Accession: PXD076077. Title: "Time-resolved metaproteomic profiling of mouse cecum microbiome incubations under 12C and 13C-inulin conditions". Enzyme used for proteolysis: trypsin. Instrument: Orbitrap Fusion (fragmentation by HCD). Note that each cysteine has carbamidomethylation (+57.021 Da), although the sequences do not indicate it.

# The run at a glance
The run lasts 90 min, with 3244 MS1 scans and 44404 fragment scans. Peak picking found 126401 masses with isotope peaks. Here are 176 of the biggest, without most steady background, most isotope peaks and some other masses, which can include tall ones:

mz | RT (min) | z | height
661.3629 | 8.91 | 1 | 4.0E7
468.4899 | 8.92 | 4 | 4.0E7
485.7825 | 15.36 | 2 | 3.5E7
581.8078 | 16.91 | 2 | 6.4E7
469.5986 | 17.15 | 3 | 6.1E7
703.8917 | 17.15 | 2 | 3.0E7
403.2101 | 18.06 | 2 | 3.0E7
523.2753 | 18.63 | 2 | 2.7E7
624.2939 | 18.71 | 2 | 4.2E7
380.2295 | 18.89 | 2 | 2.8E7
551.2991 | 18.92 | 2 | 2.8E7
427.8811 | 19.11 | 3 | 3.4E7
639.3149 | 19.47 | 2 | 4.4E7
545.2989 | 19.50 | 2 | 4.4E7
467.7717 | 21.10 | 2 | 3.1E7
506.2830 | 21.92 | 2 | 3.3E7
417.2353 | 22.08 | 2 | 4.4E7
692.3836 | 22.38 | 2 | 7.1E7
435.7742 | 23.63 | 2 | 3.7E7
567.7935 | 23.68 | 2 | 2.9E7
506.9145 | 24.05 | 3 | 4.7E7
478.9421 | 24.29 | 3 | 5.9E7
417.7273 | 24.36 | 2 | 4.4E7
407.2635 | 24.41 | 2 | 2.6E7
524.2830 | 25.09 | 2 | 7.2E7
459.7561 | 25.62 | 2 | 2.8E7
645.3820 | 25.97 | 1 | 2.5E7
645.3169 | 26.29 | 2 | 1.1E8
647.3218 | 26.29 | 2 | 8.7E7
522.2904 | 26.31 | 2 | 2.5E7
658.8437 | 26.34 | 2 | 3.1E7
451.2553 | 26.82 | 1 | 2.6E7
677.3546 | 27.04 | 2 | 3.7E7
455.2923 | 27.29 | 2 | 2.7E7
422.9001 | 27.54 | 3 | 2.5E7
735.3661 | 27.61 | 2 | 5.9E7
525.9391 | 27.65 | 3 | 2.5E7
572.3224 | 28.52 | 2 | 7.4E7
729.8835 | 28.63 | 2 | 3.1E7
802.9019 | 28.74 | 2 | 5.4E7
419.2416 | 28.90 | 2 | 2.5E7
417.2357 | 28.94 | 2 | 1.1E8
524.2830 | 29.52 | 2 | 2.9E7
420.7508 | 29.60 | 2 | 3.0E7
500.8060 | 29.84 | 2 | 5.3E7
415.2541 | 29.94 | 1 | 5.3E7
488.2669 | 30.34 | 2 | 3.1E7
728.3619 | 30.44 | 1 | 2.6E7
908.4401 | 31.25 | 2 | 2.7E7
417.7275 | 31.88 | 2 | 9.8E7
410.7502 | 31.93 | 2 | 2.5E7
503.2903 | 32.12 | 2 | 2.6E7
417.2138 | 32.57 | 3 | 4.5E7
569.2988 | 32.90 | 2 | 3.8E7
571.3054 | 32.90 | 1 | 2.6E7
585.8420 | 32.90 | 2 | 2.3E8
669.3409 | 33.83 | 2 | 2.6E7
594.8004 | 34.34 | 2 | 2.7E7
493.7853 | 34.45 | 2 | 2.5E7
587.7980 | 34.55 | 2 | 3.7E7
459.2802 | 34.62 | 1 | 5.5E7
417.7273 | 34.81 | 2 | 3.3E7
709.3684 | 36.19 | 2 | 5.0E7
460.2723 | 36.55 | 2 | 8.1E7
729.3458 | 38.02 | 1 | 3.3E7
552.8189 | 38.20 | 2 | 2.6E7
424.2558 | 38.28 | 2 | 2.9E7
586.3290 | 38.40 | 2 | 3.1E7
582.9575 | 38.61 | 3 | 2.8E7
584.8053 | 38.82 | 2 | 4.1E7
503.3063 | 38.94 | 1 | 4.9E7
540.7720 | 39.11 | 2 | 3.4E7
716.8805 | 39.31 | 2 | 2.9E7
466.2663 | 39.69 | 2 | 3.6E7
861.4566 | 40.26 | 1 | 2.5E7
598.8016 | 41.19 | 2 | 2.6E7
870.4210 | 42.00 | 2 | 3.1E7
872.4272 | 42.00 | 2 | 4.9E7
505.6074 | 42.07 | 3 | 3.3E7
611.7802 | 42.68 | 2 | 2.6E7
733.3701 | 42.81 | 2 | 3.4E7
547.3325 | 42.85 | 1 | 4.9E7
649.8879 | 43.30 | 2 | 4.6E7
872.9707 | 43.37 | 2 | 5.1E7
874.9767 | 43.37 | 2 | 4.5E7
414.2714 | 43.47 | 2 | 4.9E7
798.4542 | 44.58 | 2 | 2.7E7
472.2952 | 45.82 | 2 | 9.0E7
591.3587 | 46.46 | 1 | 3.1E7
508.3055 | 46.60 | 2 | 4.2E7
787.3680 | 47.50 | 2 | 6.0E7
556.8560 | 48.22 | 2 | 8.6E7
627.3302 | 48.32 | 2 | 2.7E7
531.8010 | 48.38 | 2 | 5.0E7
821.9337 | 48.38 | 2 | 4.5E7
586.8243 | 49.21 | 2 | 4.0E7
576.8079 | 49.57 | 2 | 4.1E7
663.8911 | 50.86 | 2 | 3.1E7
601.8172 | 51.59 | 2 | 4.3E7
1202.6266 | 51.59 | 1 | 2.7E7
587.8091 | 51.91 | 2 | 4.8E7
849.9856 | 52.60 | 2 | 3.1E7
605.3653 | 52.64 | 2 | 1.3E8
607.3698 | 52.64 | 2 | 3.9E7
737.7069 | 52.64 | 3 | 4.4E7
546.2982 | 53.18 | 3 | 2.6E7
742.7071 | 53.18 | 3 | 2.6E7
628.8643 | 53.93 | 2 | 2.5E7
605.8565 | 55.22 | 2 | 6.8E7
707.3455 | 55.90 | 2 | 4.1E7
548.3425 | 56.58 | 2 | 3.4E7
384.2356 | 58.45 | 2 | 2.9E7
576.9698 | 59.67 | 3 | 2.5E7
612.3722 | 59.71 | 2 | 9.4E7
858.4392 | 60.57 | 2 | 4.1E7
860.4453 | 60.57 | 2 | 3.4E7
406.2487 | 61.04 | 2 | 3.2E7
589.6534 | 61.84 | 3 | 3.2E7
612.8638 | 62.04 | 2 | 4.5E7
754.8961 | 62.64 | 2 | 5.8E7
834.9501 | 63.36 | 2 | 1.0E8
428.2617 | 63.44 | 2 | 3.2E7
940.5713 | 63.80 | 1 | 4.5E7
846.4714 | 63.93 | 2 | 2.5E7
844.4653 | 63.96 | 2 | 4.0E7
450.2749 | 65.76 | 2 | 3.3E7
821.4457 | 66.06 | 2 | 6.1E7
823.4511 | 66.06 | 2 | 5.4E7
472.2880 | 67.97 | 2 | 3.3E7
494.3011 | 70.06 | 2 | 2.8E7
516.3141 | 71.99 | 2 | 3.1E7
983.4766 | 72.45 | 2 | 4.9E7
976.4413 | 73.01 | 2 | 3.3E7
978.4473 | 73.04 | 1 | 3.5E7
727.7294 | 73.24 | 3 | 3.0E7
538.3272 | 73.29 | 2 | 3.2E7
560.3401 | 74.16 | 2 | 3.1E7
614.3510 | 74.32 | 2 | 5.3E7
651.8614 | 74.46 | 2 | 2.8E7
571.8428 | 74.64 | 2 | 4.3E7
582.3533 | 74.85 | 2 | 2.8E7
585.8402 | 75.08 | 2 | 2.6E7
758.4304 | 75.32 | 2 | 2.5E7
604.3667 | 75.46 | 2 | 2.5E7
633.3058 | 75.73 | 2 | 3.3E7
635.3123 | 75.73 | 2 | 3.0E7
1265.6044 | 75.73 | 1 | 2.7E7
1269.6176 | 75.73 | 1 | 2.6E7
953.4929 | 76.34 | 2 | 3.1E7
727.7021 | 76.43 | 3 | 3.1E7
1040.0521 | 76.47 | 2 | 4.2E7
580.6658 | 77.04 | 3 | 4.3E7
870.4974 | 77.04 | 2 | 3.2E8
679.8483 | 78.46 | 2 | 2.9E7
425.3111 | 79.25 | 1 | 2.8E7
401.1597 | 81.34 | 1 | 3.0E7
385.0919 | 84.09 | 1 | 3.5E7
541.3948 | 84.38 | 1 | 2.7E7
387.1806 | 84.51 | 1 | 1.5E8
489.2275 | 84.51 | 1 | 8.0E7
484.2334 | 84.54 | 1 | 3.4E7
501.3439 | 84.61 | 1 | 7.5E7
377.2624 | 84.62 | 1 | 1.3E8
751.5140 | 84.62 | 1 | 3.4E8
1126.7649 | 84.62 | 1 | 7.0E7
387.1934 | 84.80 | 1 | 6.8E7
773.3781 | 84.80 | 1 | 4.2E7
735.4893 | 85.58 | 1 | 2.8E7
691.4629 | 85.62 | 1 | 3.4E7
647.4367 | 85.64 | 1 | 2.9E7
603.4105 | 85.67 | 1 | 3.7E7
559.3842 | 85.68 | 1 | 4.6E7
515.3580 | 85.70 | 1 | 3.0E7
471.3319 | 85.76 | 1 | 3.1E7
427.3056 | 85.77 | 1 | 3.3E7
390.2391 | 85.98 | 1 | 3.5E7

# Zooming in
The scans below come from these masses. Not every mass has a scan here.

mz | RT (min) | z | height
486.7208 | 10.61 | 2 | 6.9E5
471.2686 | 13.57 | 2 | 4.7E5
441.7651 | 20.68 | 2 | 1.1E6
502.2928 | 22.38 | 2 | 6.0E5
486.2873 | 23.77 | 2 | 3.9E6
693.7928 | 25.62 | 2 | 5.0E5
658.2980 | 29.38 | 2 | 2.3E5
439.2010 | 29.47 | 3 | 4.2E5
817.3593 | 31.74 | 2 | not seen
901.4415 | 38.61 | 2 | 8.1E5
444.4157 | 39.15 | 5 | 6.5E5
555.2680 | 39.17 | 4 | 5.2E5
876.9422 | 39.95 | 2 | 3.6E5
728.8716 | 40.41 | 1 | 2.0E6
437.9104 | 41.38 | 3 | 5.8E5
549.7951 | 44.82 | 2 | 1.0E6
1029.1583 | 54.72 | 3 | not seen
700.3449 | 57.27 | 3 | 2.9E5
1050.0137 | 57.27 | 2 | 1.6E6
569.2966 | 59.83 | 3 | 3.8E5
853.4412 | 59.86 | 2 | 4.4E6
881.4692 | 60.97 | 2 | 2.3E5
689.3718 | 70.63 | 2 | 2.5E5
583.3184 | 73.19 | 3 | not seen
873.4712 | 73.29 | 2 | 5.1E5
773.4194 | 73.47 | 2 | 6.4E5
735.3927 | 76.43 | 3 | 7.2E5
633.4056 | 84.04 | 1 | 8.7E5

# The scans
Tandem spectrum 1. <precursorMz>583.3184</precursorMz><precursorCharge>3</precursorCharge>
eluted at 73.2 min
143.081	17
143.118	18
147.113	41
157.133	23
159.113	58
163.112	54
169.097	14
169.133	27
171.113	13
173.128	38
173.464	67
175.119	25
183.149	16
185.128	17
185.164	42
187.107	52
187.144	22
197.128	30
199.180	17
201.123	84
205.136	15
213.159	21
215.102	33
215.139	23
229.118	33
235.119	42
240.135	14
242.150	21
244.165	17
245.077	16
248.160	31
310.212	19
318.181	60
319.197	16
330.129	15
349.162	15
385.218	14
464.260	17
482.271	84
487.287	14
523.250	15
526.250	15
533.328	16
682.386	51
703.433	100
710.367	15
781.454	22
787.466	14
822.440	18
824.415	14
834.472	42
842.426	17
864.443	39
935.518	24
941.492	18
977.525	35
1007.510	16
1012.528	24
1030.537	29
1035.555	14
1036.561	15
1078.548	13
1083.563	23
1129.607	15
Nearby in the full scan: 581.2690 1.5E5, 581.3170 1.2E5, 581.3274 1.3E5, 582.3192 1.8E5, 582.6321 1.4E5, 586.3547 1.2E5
Rank 1: VDDPVLATTMGLTLATK at M+2 (secure)
What each peak is: 147.113 = y1; 187.107 = a2; 215.102 = b2; 248.160 = y2; 310.212 = internal-PVL; 319.197 = y3; 330.129 = b3; 526.250 = b5; 533.328 = y5; 703.433 = y7; 710.367 = b7; 834.472 = y8; 935.518 = y9; 1036.561 = y10

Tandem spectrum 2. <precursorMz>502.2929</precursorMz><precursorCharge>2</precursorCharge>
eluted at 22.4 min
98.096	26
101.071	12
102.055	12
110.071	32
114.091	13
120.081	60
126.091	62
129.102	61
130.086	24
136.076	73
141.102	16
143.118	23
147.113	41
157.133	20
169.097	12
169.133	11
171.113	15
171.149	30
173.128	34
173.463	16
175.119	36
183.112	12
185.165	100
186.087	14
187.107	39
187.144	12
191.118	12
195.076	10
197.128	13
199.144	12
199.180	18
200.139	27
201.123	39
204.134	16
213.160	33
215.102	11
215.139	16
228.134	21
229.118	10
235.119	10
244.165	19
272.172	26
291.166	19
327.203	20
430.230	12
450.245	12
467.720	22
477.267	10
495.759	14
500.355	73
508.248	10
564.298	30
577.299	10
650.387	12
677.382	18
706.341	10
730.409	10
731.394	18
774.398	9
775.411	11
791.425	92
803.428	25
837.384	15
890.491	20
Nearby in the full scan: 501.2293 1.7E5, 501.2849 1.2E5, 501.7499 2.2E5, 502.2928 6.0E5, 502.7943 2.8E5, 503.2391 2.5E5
Rank 1: IVNLSSVSGK (secure)
What each peak is: 129.102 = y1-18; 130.086 = y1-17; 147.113 = y1; 185.165 = a2; 187.107 = y2-17; 204.134 = y2; 213.160 = b2; 291.166 = y3; 327.203 = b3; 477.267 = y5; 564.298 = y6; 677.382 = y7; 774.398 = y8-17; 791.425 = y8; 890.491 = y9

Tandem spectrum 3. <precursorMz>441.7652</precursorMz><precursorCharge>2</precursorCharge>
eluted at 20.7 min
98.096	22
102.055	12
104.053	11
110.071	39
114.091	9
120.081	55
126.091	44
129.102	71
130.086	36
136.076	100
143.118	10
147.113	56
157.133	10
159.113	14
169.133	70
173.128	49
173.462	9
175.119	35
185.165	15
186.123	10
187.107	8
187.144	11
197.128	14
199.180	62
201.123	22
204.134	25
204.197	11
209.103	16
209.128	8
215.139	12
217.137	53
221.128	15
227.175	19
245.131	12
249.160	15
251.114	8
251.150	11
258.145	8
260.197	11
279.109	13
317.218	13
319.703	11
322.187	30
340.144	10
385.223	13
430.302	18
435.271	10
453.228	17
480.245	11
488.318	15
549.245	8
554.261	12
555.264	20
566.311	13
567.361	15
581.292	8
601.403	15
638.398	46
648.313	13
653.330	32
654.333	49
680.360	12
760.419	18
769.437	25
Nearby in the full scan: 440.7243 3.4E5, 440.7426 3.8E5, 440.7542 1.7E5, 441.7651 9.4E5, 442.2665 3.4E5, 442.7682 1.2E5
Rank 1: LMAHLLGK (uncertain); alternatively IMAHLLGK (uncertain)
These differ only by I and L, which have the same mass.
What each peak is for the leading candidate: 104.053 = imm(M); 110.071 = imm(H); 129.102 = y1-18; 130.086 = y1-17; 147.113 = y1; 186.123 = y2-18; 187.107 = y2-17; 204.134 = y2; 217.137 = a2; 245.131 = b2; 317.218 = y3; 319.703 = y6^2; 322.187 = internal-AHL; 340.144 = internal-MAH; 385.223 = y7^2; 430.302 = y4; 435.271 = internal-AHLL; 453.228 = b4; 566.311 = b5; 567.361 = y5; 638.398 = y6; 769.437 = y7

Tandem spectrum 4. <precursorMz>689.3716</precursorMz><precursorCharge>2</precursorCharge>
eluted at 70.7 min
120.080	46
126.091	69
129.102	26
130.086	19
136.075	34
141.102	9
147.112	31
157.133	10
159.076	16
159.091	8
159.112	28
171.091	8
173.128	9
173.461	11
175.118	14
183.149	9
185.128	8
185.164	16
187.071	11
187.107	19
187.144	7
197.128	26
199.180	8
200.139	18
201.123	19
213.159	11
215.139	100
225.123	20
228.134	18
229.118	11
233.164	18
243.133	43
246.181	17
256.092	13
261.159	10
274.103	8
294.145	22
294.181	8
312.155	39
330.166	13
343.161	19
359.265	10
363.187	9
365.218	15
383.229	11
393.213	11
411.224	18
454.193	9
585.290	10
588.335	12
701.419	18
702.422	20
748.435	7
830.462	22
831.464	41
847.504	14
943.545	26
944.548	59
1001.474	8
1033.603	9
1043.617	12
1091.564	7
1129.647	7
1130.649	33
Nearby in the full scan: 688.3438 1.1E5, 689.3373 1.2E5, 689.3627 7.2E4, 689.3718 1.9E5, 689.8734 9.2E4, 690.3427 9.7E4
Rank 1: DASASVVLNNLFK (secure)
What each peak is: 120.080 = imm(F); 129.102 = y1-18; 130.086 = y1-17; 147.112 = y1; 159.076 = a2; 187.071 = b2; 256.092 = b3-18; 274.103 = b3; 294.181 = y2; 748.435 = y6; 847.504 = y7; 1033.603 = y9

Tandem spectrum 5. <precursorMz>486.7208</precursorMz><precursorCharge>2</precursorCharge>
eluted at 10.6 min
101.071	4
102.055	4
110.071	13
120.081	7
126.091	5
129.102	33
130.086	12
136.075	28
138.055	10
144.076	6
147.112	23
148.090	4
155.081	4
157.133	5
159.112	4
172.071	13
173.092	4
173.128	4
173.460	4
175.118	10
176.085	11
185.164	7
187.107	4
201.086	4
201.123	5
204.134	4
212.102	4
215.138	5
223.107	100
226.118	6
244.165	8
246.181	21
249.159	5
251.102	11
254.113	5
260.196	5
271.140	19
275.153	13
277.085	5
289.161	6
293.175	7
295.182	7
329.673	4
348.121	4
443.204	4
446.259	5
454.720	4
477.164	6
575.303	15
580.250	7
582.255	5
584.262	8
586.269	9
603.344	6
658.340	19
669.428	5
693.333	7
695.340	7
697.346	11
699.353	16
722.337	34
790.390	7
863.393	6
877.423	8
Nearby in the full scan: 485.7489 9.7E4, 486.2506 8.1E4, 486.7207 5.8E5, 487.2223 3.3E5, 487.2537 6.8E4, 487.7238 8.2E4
Rank 1: SYM[+15.9949]EAEVK (secure)
What each peak is: 102.055 = imm(E); 129.102 = y1-18; 130.086 = y1-17; 136.075 = imm(Y); 147.112 = y1; 223.107 = a2; 246.181 = y2; 251.102 = b2; 348.121 = internal-M[+15.9949]EA; 443.204 = y7^2; 446.259 = y4; 454.720 = precursor-64^2; 477.164 = internal-M[+15.9949]EAE; 575.303 = y5; 658.340 = y6-64; 722.337 = y6

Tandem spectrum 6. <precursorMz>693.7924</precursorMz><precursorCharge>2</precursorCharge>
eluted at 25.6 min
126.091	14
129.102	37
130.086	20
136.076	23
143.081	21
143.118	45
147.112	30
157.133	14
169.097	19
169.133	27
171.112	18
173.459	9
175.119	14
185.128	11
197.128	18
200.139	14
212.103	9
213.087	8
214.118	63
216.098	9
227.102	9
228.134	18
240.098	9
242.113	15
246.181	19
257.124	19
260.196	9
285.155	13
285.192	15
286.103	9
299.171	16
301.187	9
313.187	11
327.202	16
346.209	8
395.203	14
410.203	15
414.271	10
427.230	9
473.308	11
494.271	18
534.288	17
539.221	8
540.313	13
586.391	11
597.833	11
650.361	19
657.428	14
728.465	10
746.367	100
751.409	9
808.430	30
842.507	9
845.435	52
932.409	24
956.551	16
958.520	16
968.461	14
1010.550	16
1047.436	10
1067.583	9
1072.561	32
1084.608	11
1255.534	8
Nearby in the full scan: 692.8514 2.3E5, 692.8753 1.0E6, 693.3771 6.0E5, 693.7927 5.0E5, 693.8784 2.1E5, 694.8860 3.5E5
Rank 1: MGDDCGTGVAFTR (probable)
What each peak is: 175.119 = y1; 494.271 = y4; 650.361 = y6; 751.409 = y7; 808.430 = y8; 968.461 = y9; 1255.534 = y12

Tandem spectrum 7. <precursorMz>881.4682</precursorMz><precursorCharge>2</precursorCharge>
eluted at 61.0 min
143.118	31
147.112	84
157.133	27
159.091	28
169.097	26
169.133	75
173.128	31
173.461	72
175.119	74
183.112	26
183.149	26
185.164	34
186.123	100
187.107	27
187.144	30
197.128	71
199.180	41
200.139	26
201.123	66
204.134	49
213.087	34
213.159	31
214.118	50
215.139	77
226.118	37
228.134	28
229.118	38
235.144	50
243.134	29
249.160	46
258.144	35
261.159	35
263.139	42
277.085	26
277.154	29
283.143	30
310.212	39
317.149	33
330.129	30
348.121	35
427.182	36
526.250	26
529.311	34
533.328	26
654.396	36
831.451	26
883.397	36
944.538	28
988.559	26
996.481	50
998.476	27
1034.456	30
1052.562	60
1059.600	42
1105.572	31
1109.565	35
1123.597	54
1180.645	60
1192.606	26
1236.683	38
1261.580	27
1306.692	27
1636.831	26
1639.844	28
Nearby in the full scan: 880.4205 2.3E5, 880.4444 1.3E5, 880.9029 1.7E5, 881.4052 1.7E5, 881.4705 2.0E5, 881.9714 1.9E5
Rank 1: VDDPVLATTM[+15.9949]GLTLATK (probable)
What each peak is: 147.112 = y1; 187.107 = a2; 330.129 = b3; 427.182 = b4; 526.250 = b5; 533.328 = y5; 988.559 = y10-64; 1052.562 = y10; 1059.600 = y11-64; 1123.597 = y11; 1236.683 = y12

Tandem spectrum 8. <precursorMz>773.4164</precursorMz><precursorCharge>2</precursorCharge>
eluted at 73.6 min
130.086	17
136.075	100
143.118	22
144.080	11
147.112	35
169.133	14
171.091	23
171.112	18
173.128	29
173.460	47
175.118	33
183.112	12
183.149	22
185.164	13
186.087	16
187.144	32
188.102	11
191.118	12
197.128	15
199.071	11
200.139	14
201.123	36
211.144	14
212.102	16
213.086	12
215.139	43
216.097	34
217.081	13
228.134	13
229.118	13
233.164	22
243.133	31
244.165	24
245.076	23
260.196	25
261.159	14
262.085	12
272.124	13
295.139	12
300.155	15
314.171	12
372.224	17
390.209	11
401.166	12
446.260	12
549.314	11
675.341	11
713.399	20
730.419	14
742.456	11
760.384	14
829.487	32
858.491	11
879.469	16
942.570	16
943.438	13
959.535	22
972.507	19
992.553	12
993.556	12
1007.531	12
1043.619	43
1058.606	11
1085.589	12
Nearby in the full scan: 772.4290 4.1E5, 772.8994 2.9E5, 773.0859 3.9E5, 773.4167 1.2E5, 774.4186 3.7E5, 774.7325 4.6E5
Rank 1: ELAFLDDGLVLNAR (probable)
What each peak is: 175.118 = y1; 215.139 = a2; 243.133 = b2; 314.171 = b3; 742.456 = y7; 972.507 = y9; 1085.589 = y10

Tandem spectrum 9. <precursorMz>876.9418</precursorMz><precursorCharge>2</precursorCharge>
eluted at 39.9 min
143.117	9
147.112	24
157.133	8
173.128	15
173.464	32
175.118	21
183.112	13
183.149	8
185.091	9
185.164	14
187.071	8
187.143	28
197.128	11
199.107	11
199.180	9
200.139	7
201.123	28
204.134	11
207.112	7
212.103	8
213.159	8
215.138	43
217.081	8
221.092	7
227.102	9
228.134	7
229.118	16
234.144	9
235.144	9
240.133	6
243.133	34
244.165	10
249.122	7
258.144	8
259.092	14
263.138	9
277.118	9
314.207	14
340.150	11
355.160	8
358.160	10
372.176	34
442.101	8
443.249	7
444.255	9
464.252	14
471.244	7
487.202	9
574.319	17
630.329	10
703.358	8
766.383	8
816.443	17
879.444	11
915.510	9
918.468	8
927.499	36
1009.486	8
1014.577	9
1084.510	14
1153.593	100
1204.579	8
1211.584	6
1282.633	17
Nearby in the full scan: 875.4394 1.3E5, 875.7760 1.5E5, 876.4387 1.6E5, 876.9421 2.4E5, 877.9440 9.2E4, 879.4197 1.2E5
Rank 1: IEEVEPEPSLGNGGLGR (probable)
What each peak is: 175.118 = y1; 215.138 = a2; 228.134 = internal-GGL; 240.133 = internal-SLG-18; 243.133 = b2; 258.144 = internal-SLG; 340.150 = internal-EEV-18; 358.160 = internal-EEV; 372.176 = b3; 443.249 = a4; 464.252 = y10^2; 471.244 = b4; 487.202 = internal-EEVE; 630.329 = y7; 927.499 = y10; 1153.593 = y12; 1282.633 = y13

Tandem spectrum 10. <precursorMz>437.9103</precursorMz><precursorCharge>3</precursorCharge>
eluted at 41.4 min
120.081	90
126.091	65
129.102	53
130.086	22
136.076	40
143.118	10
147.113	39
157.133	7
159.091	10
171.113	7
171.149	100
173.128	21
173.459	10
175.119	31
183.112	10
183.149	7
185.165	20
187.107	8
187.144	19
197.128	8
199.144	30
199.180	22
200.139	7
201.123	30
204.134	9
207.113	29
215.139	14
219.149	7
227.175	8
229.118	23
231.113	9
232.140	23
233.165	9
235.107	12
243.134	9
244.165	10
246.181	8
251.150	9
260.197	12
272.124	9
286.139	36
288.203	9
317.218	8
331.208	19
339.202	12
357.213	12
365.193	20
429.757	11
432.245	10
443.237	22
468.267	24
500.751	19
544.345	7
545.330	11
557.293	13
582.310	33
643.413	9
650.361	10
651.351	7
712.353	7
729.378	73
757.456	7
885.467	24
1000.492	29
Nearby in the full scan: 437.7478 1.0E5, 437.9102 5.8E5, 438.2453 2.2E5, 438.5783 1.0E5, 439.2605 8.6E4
Rank 1: VVIDGVFNHVGR (uncertain); alternatively VVLDGVFNHVGR (uncertain)
These differ only by I and L, which have the same mass.
What each peak is for the leading candidate: 120.081 = imm(F); 171.149 = a2; 175.119 = y1; 199.144 = b2; 201.123 = internal-ID-28; 229.118 = internal-ID; 232.140 = y2; 272.124 = internal-DGV; 286.139 = internal-IDG; 331.208 = y3; 365.193 = y6^2; 443.237 = y8^2; 468.267 = y4; 500.751 = y9^2; 557.293 = y10^2; 582.310 = y5; 712.353 = y6-17; 729.378 = y6; 885.467 = y8; 1000.492 = y9

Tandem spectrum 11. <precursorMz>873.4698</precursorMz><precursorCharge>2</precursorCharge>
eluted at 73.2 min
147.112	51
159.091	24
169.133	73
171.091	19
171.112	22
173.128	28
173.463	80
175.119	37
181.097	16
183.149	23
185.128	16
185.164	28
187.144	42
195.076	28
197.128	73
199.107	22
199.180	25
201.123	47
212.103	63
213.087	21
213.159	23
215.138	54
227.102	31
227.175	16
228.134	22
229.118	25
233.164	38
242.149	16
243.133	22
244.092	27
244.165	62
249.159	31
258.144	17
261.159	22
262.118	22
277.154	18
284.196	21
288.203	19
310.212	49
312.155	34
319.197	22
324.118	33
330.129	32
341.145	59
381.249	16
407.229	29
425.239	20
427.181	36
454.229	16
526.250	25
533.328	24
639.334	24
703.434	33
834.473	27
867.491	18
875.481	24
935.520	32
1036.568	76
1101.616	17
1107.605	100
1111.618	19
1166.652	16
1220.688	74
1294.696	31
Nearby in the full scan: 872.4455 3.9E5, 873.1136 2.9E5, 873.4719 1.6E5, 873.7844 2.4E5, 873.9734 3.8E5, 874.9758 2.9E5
Relative to scan 7, the neutral mass is about 16.00 Da lighter. Shared peaks include that scan's b3, b4, b5, y1 and y5. Moved by the same mass: scan 7's y10 to 1036.568, y11 to 1107.605, y12 to 1220.688.
Rank 1: VDDPVLATTMGLTLATK (secure)
What each peak is: 147.112 = y1; 284.196 = internal-VLA; 310.212 = internal-PVL; 312.155 = internal-DPV; 319.197 = y3; 330.129 = b3; 381.249 = internal-PVLA; 425.239 = internal-DPVL; 427.181 = b4; 526.250 = b5; 533.328 = y5; 639.334 = b6; 703.434 = y7; 834.473 = y8; 935.520 = y9; 1036.568 = y10; 1107.605 = y11; 1220.688 = y12

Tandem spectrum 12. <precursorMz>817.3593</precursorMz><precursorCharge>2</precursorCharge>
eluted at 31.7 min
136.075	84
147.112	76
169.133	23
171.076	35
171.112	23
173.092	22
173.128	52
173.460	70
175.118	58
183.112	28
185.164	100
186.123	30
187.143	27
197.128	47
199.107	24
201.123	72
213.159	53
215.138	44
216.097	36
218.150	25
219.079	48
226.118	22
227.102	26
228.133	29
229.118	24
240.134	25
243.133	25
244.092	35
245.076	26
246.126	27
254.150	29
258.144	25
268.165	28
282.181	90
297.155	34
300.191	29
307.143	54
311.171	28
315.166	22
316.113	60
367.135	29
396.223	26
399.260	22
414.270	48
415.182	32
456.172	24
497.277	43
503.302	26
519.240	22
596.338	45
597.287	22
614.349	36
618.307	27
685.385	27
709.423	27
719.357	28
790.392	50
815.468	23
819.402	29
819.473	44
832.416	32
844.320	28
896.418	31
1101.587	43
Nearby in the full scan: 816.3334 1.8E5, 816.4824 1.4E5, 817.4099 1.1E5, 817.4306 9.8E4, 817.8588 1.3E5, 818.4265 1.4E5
Rank 1: DNHENYAPLAAMCK (probable)
What each peak is: 136.075 = imm(Y); 147.112 = y1; 307.143 = y2; 367.135 = b3; 790.392 = y7; 844.320 = b7

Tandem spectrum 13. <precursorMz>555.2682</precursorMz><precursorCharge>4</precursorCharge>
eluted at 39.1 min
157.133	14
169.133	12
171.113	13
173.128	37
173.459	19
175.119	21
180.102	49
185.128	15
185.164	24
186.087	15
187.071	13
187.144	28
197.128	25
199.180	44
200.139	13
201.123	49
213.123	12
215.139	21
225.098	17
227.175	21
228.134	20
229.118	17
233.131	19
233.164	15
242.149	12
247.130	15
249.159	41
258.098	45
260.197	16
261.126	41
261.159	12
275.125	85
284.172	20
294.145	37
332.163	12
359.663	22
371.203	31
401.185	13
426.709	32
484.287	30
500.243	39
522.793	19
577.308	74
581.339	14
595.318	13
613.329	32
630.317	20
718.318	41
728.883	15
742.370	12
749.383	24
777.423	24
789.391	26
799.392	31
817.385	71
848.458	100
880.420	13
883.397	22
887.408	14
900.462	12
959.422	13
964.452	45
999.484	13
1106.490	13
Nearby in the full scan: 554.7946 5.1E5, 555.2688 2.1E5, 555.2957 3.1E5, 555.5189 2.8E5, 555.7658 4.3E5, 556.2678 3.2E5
Rank 1: HHPELTHFLFCGEELSHK (secure)
What each peak is: 247.130 = a2; 275.125 = b2; 284.172 = y2; 371.203 = y3; 426.709 = b7^2; 484.287 = y4; 500.243 = b8^2; 595.318 = y5-18; 613.329 = y5; 630.317 = b10^2; 742.370 = y6; 799.392 = y7; 959.422 = y8; 999.484 = b8; 1106.490 = y9

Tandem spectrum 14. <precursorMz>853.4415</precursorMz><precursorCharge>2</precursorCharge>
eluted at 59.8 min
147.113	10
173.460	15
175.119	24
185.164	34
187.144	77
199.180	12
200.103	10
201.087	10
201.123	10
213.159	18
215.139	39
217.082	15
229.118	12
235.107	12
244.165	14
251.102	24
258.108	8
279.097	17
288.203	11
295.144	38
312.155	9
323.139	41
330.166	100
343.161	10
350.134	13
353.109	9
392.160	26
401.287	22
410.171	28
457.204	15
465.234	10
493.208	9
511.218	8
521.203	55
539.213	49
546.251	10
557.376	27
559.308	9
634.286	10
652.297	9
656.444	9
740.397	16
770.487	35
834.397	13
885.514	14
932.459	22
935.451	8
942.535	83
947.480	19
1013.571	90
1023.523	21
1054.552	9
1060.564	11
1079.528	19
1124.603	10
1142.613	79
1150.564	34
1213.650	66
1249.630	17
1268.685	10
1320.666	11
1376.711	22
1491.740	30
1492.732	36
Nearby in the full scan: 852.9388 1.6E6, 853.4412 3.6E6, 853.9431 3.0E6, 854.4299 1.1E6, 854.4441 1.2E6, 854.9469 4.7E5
Rank 1: TLDYAEAGDNVGVLLR (secure)
What each peak is: 175.119 = y1; 185.164 = internal-VL-28; 187.144 = a2; 201.087 = internal-AE; 201.123 = internal-LD-28; 213.159 = internal-VL; 215.139 = b2; 229.118 = internal-LD; 235.107 = internal-YA; 251.102 = internal-DY-28; 258.108 = internal-EAG; 279.097 = internal-DY; 288.203 = y2; 312.155 = b3-18; 330.166 = b3; 350.134 = internal-DYA; 401.287 = y3; 546.251 = b5-18; 557.376 = y5; 656.444 = y6; 770.487 = y7; 885.514 = y8; 942.535 = y9; 1013.571 = y10; 1124.603 = y11-18; 1142.613 = y11; 1213.650 = y12; 1376.711 = y13; 1491.740 = y14; 1492.732 = y14+i

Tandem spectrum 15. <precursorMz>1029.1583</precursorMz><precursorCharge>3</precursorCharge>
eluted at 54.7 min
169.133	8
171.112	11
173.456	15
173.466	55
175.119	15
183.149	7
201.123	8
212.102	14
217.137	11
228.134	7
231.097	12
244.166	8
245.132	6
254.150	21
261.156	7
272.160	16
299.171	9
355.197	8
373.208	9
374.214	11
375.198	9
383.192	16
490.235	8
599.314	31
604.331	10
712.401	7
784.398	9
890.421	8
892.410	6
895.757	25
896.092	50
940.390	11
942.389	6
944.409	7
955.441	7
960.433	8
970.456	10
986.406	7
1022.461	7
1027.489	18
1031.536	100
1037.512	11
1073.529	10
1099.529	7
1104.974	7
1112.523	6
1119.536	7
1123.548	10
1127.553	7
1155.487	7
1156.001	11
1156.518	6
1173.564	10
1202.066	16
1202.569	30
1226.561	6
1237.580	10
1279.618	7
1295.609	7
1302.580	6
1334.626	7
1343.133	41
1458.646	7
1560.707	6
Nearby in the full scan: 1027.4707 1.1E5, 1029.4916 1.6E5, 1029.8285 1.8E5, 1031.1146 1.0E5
Rank 1: GLTEPNAGSDAGGTETTALDKGDYYLLNGGK (probable)
What each peak is: 171.112 = b2; 244.166 = a3; 254.150 = b3-18; 261.156 = y3; 272.160 = b3; 375.198 = y4; 383.192 = b4-18; 1022.461 = b22^2; 1099.529 = y10; 1173.564 = y23^2; 1202.066 = y24^2; 1202.569 = y24^2+i; 1237.580 = y25^2; 1334.626 = y27-17^2; 1343.133 = y27^2; 1458.646 = b16

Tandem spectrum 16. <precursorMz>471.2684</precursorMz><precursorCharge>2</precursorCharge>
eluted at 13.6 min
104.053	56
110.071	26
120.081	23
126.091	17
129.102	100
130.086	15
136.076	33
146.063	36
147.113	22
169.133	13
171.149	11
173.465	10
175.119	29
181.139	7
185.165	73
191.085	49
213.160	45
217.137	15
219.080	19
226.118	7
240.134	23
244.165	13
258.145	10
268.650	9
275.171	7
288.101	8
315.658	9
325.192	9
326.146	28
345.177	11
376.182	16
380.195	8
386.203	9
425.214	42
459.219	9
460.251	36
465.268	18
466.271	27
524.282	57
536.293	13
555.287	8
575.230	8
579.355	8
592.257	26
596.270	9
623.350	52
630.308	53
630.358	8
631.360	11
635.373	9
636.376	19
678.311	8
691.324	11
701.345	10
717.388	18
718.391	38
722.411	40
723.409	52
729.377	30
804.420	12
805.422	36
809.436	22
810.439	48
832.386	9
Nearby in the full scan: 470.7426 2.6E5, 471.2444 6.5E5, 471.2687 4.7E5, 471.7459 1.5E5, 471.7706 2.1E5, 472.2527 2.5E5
Rank 1: VIVPEEQK (probable)
What each peak is: 129.102 = y1-18; 130.086 = y1-17; 147.113 = y1; 185.165 = a2; 213.160 = b2; 258.145 = y2-17; 275.171 = y2; 315.658 = y5^2; 386.203 = y3-18; 630.308 = y5; 729.377 = y6
Probable co-eluting peptide: TSHVVVVVSEKND (3+, m/z 471.58): 326.146 = b3; 376.182 = y3; 425.214 = b4; 524.282 = b5; 592.257 = y5; 623.350 = b6; 691.324 = y6

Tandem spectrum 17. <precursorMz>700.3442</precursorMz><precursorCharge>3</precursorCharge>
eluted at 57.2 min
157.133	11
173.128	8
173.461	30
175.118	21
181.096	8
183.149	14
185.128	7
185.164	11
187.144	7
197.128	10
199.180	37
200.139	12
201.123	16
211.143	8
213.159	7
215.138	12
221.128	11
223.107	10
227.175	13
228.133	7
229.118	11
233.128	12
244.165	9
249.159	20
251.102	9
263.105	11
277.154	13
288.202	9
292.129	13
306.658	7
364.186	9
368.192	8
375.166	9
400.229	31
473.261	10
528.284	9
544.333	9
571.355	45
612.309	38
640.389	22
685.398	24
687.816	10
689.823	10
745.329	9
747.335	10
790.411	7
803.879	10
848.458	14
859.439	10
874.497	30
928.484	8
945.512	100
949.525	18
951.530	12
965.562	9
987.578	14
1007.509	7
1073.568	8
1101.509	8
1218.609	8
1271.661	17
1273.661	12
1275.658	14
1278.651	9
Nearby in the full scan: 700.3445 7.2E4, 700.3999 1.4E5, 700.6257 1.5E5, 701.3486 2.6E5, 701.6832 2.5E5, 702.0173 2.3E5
Rank 1: GNDNVSYLYQPYNPSVLR (probable)
What each peak is: 175.118 = y1; 288.202 = y2; 364.186 = internal-SYL; 375.166 = internal-PYN; 473.261 = y8^2; 528.284 = y9-18^2; 571.355 = y5; 685.398 = y6; 848.458 = y7; 928.484 = y8-17; 945.512 = y8; 1073.568 = y9

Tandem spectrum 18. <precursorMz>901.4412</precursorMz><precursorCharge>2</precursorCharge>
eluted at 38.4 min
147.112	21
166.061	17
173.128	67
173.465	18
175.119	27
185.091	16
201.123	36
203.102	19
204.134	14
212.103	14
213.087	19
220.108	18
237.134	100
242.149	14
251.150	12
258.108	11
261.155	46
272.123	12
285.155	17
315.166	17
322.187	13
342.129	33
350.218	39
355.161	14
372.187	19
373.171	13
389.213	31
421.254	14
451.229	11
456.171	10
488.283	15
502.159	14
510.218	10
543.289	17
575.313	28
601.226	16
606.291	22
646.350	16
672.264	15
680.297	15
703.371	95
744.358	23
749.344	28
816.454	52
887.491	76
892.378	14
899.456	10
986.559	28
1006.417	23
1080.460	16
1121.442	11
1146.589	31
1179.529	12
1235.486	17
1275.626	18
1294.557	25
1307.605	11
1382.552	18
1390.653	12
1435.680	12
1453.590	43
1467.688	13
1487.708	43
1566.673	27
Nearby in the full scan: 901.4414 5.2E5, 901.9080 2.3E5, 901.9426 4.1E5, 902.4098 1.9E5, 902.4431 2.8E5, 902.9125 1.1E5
Rank 1: SLNPDECVALGASVQGGK (secure)
What each peak is: 147.112 = y1; 173.128 = a2; 185.091 = internal-PD-28; 201.123 = b2; 204.134 = y2; 212.103 = internal-NP; 213.087 = internal-PD; 242.149 = internal-ALG; 261.155 = y3; 285.155 = internal-VQG; 315.166 = b3; 342.129 = internal-PDE; 372.187 = y4-17; 389.213 = y4; 456.171 = internal-NPDE; 488.283 = y5; 502.159 = internal-PDEC; 510.218 = b5-17; 575.313 = y6; 601.226 = internal-PDECV; 646.350 = y7; 672.264 = internal-PDECVA; 703.371 = y8; 744.358 = y15^2; 816.454 = y9; 887.491 = y10; 986.559 = y11; 1146.589 = y12; 1275.626 = y13; 1390.653 = y14; 1487.708 = y15

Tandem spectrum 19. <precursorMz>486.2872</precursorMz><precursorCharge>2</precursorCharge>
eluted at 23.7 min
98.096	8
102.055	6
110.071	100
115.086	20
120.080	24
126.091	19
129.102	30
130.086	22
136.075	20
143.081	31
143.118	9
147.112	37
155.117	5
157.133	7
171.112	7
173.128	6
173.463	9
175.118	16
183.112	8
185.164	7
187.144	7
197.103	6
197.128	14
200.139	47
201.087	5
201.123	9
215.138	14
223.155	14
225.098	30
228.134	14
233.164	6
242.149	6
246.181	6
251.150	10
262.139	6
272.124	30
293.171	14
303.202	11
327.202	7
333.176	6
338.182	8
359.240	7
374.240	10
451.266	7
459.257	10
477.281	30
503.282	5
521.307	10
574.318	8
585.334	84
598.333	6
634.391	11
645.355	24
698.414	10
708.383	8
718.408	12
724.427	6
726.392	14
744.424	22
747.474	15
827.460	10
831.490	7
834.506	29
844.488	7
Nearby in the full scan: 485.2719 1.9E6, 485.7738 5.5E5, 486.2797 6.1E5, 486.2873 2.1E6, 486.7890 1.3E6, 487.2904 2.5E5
Rank 1: HSILFAGVK (secure)
What each peak is: 110.071 = imm(H); 120.080 = imm(F); 129.102 = y1-18; 130.086 = y1-17; 147.112 = y1; 197.103 = a2; 225.098 = b2; 228.134 = internal-AGV; 246.181 = y2; 303.202 = y3; 338.182 = b3; 374.240 = y4; 451.266 = b4; 477.281 = precursor-18^2; 521.307 = y5; 598.333 = b5; 634.391 = y6; 708.383 = b7-18; 726.392 = b7; 747.474 = y7; 834.506 = y8

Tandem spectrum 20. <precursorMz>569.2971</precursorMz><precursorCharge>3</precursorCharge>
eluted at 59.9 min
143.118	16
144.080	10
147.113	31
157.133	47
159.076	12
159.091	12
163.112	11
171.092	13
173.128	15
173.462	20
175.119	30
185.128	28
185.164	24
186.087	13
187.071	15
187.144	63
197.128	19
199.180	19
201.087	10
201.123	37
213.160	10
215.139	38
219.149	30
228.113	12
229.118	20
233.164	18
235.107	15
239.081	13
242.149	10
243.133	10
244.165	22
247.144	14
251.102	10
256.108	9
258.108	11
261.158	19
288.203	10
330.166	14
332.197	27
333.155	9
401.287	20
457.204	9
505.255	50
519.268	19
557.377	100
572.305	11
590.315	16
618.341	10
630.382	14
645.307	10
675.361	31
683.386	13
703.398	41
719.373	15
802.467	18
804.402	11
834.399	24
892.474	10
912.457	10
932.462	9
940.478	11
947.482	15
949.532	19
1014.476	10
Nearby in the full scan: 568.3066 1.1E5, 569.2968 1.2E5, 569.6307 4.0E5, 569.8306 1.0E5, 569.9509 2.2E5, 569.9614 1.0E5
Same neutral mass as scan 14, at another charge and at about the same time. The peaks in common include scan 14's b2, b3, y1, y2, y3 and y5.
Rank 1: TLDYAEAGDNVGVLLR (probable)
What each peak is: 175.119 = y1; 187.144 = a2; 197.128 = b2-18; 215.139 = b2; 258.108 = internal-EAG; 288.203 = y2; 330.166 = b3; 401.287 = y3; 557.377 = y5

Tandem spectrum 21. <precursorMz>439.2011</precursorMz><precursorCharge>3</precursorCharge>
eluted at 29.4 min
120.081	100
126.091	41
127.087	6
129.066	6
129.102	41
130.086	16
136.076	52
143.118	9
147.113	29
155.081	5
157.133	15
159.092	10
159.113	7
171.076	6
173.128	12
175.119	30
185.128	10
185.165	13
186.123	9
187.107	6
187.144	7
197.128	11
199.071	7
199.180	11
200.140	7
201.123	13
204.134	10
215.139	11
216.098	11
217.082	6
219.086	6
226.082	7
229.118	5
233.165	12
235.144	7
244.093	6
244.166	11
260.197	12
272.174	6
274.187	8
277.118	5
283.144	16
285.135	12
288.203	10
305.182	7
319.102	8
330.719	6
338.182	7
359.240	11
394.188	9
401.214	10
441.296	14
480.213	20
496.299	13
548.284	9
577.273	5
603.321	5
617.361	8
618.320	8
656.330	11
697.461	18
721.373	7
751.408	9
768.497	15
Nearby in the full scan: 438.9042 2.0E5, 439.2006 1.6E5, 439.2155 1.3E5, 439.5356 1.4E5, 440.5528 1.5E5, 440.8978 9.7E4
Rank 1: NELGDMCHALR (secure)
What each peak is: 175.119 = y1; 216.098 = a2; 226.082 = b2-18; 244.093 = b2; 288.203 = y2; 359.240 = y3; 394.188 = y6^2; 480.213 = y8^2; 496.299 = y4; 656.330 = y5

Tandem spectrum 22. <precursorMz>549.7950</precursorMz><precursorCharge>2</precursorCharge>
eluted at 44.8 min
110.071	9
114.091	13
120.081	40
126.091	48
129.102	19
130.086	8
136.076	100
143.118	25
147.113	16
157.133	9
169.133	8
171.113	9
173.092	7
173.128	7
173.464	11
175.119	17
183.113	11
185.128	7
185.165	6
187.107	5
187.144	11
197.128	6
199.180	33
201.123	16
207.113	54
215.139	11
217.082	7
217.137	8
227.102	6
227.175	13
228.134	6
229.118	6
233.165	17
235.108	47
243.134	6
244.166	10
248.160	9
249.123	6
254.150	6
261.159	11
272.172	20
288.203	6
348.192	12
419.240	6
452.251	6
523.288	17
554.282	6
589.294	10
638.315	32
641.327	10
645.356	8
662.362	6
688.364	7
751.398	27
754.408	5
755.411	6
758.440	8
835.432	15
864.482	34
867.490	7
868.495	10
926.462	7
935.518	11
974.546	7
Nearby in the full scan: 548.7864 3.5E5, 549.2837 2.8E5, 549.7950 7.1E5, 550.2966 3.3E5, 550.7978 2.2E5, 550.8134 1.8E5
Rank 1: YALIDAGFTK (secure)
What each peak is: 120.081 = imm(F); 129.102 = y1-18; 130.086 = y1-17; 136.076 = imm(Y); 147.113 = y1; 157.133 = internal-AL-28; 185.128 = internal-AL; 199.180 = internal-LI-28; 201.123 = internal-ID-28; 207.113 = a2; 227.175 = internal-LI; 229.118 = internal-ID; 235.108 = b2; 248.160 = y2; 249.123 = internal-FT; 348.192 = b3; 452.251 = y4; 523.288 = y5; 638.315 = y6; 751.398 = y7; 864.482 = y8; 935.518 = y9

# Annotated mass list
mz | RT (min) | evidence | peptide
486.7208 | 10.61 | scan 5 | SYM[+15.9949]EAEVK
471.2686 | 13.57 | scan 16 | VIVPEEQK
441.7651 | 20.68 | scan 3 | LMAHLLGK (I or L uncertain)
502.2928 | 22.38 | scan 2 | IVNLSSVSGK
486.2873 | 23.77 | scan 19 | HSILFAGVK
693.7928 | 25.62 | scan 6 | MGDDCGTGVAFTR
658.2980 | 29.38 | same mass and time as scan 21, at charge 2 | NELGDMCHALR
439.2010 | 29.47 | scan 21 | NELGDMCHALR
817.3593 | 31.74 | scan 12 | DNHENYAPLAAMCK
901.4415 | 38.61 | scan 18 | SLNPDECVALGASVQGGK
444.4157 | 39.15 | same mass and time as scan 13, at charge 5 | HHPELTHFLFCGEELSHK
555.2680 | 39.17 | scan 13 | HHPELTHFLFCGEELSHK
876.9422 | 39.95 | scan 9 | IEEVEPEPSLGNGGLGR
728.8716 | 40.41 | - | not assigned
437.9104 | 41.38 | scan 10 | VVIDGVFNHVGR (I or L uncertain)
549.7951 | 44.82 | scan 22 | YALIDAGFTK
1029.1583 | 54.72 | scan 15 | GLTEPNAGSDAGGTETTALDKGDYYLLNGGK
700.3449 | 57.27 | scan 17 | GNDNVSYLYQPYNPSVLR
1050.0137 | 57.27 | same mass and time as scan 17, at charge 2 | GNDNVSYLYQPYNPSVLR
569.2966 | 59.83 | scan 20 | TLDYAEAGDNVGVLLR
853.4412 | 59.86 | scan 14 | TLDYAEAGDNVGVLLR
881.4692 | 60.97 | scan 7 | VDDPVLATTM[+15.9949]GLTLATK
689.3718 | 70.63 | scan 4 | DASASVVLNNLFK
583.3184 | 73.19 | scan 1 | VDDPVLATTMGLTLATK at M+2
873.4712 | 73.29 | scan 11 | VDDPVLATTMGLTLATK
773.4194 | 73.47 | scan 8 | ELAFLDDGLVLNAR
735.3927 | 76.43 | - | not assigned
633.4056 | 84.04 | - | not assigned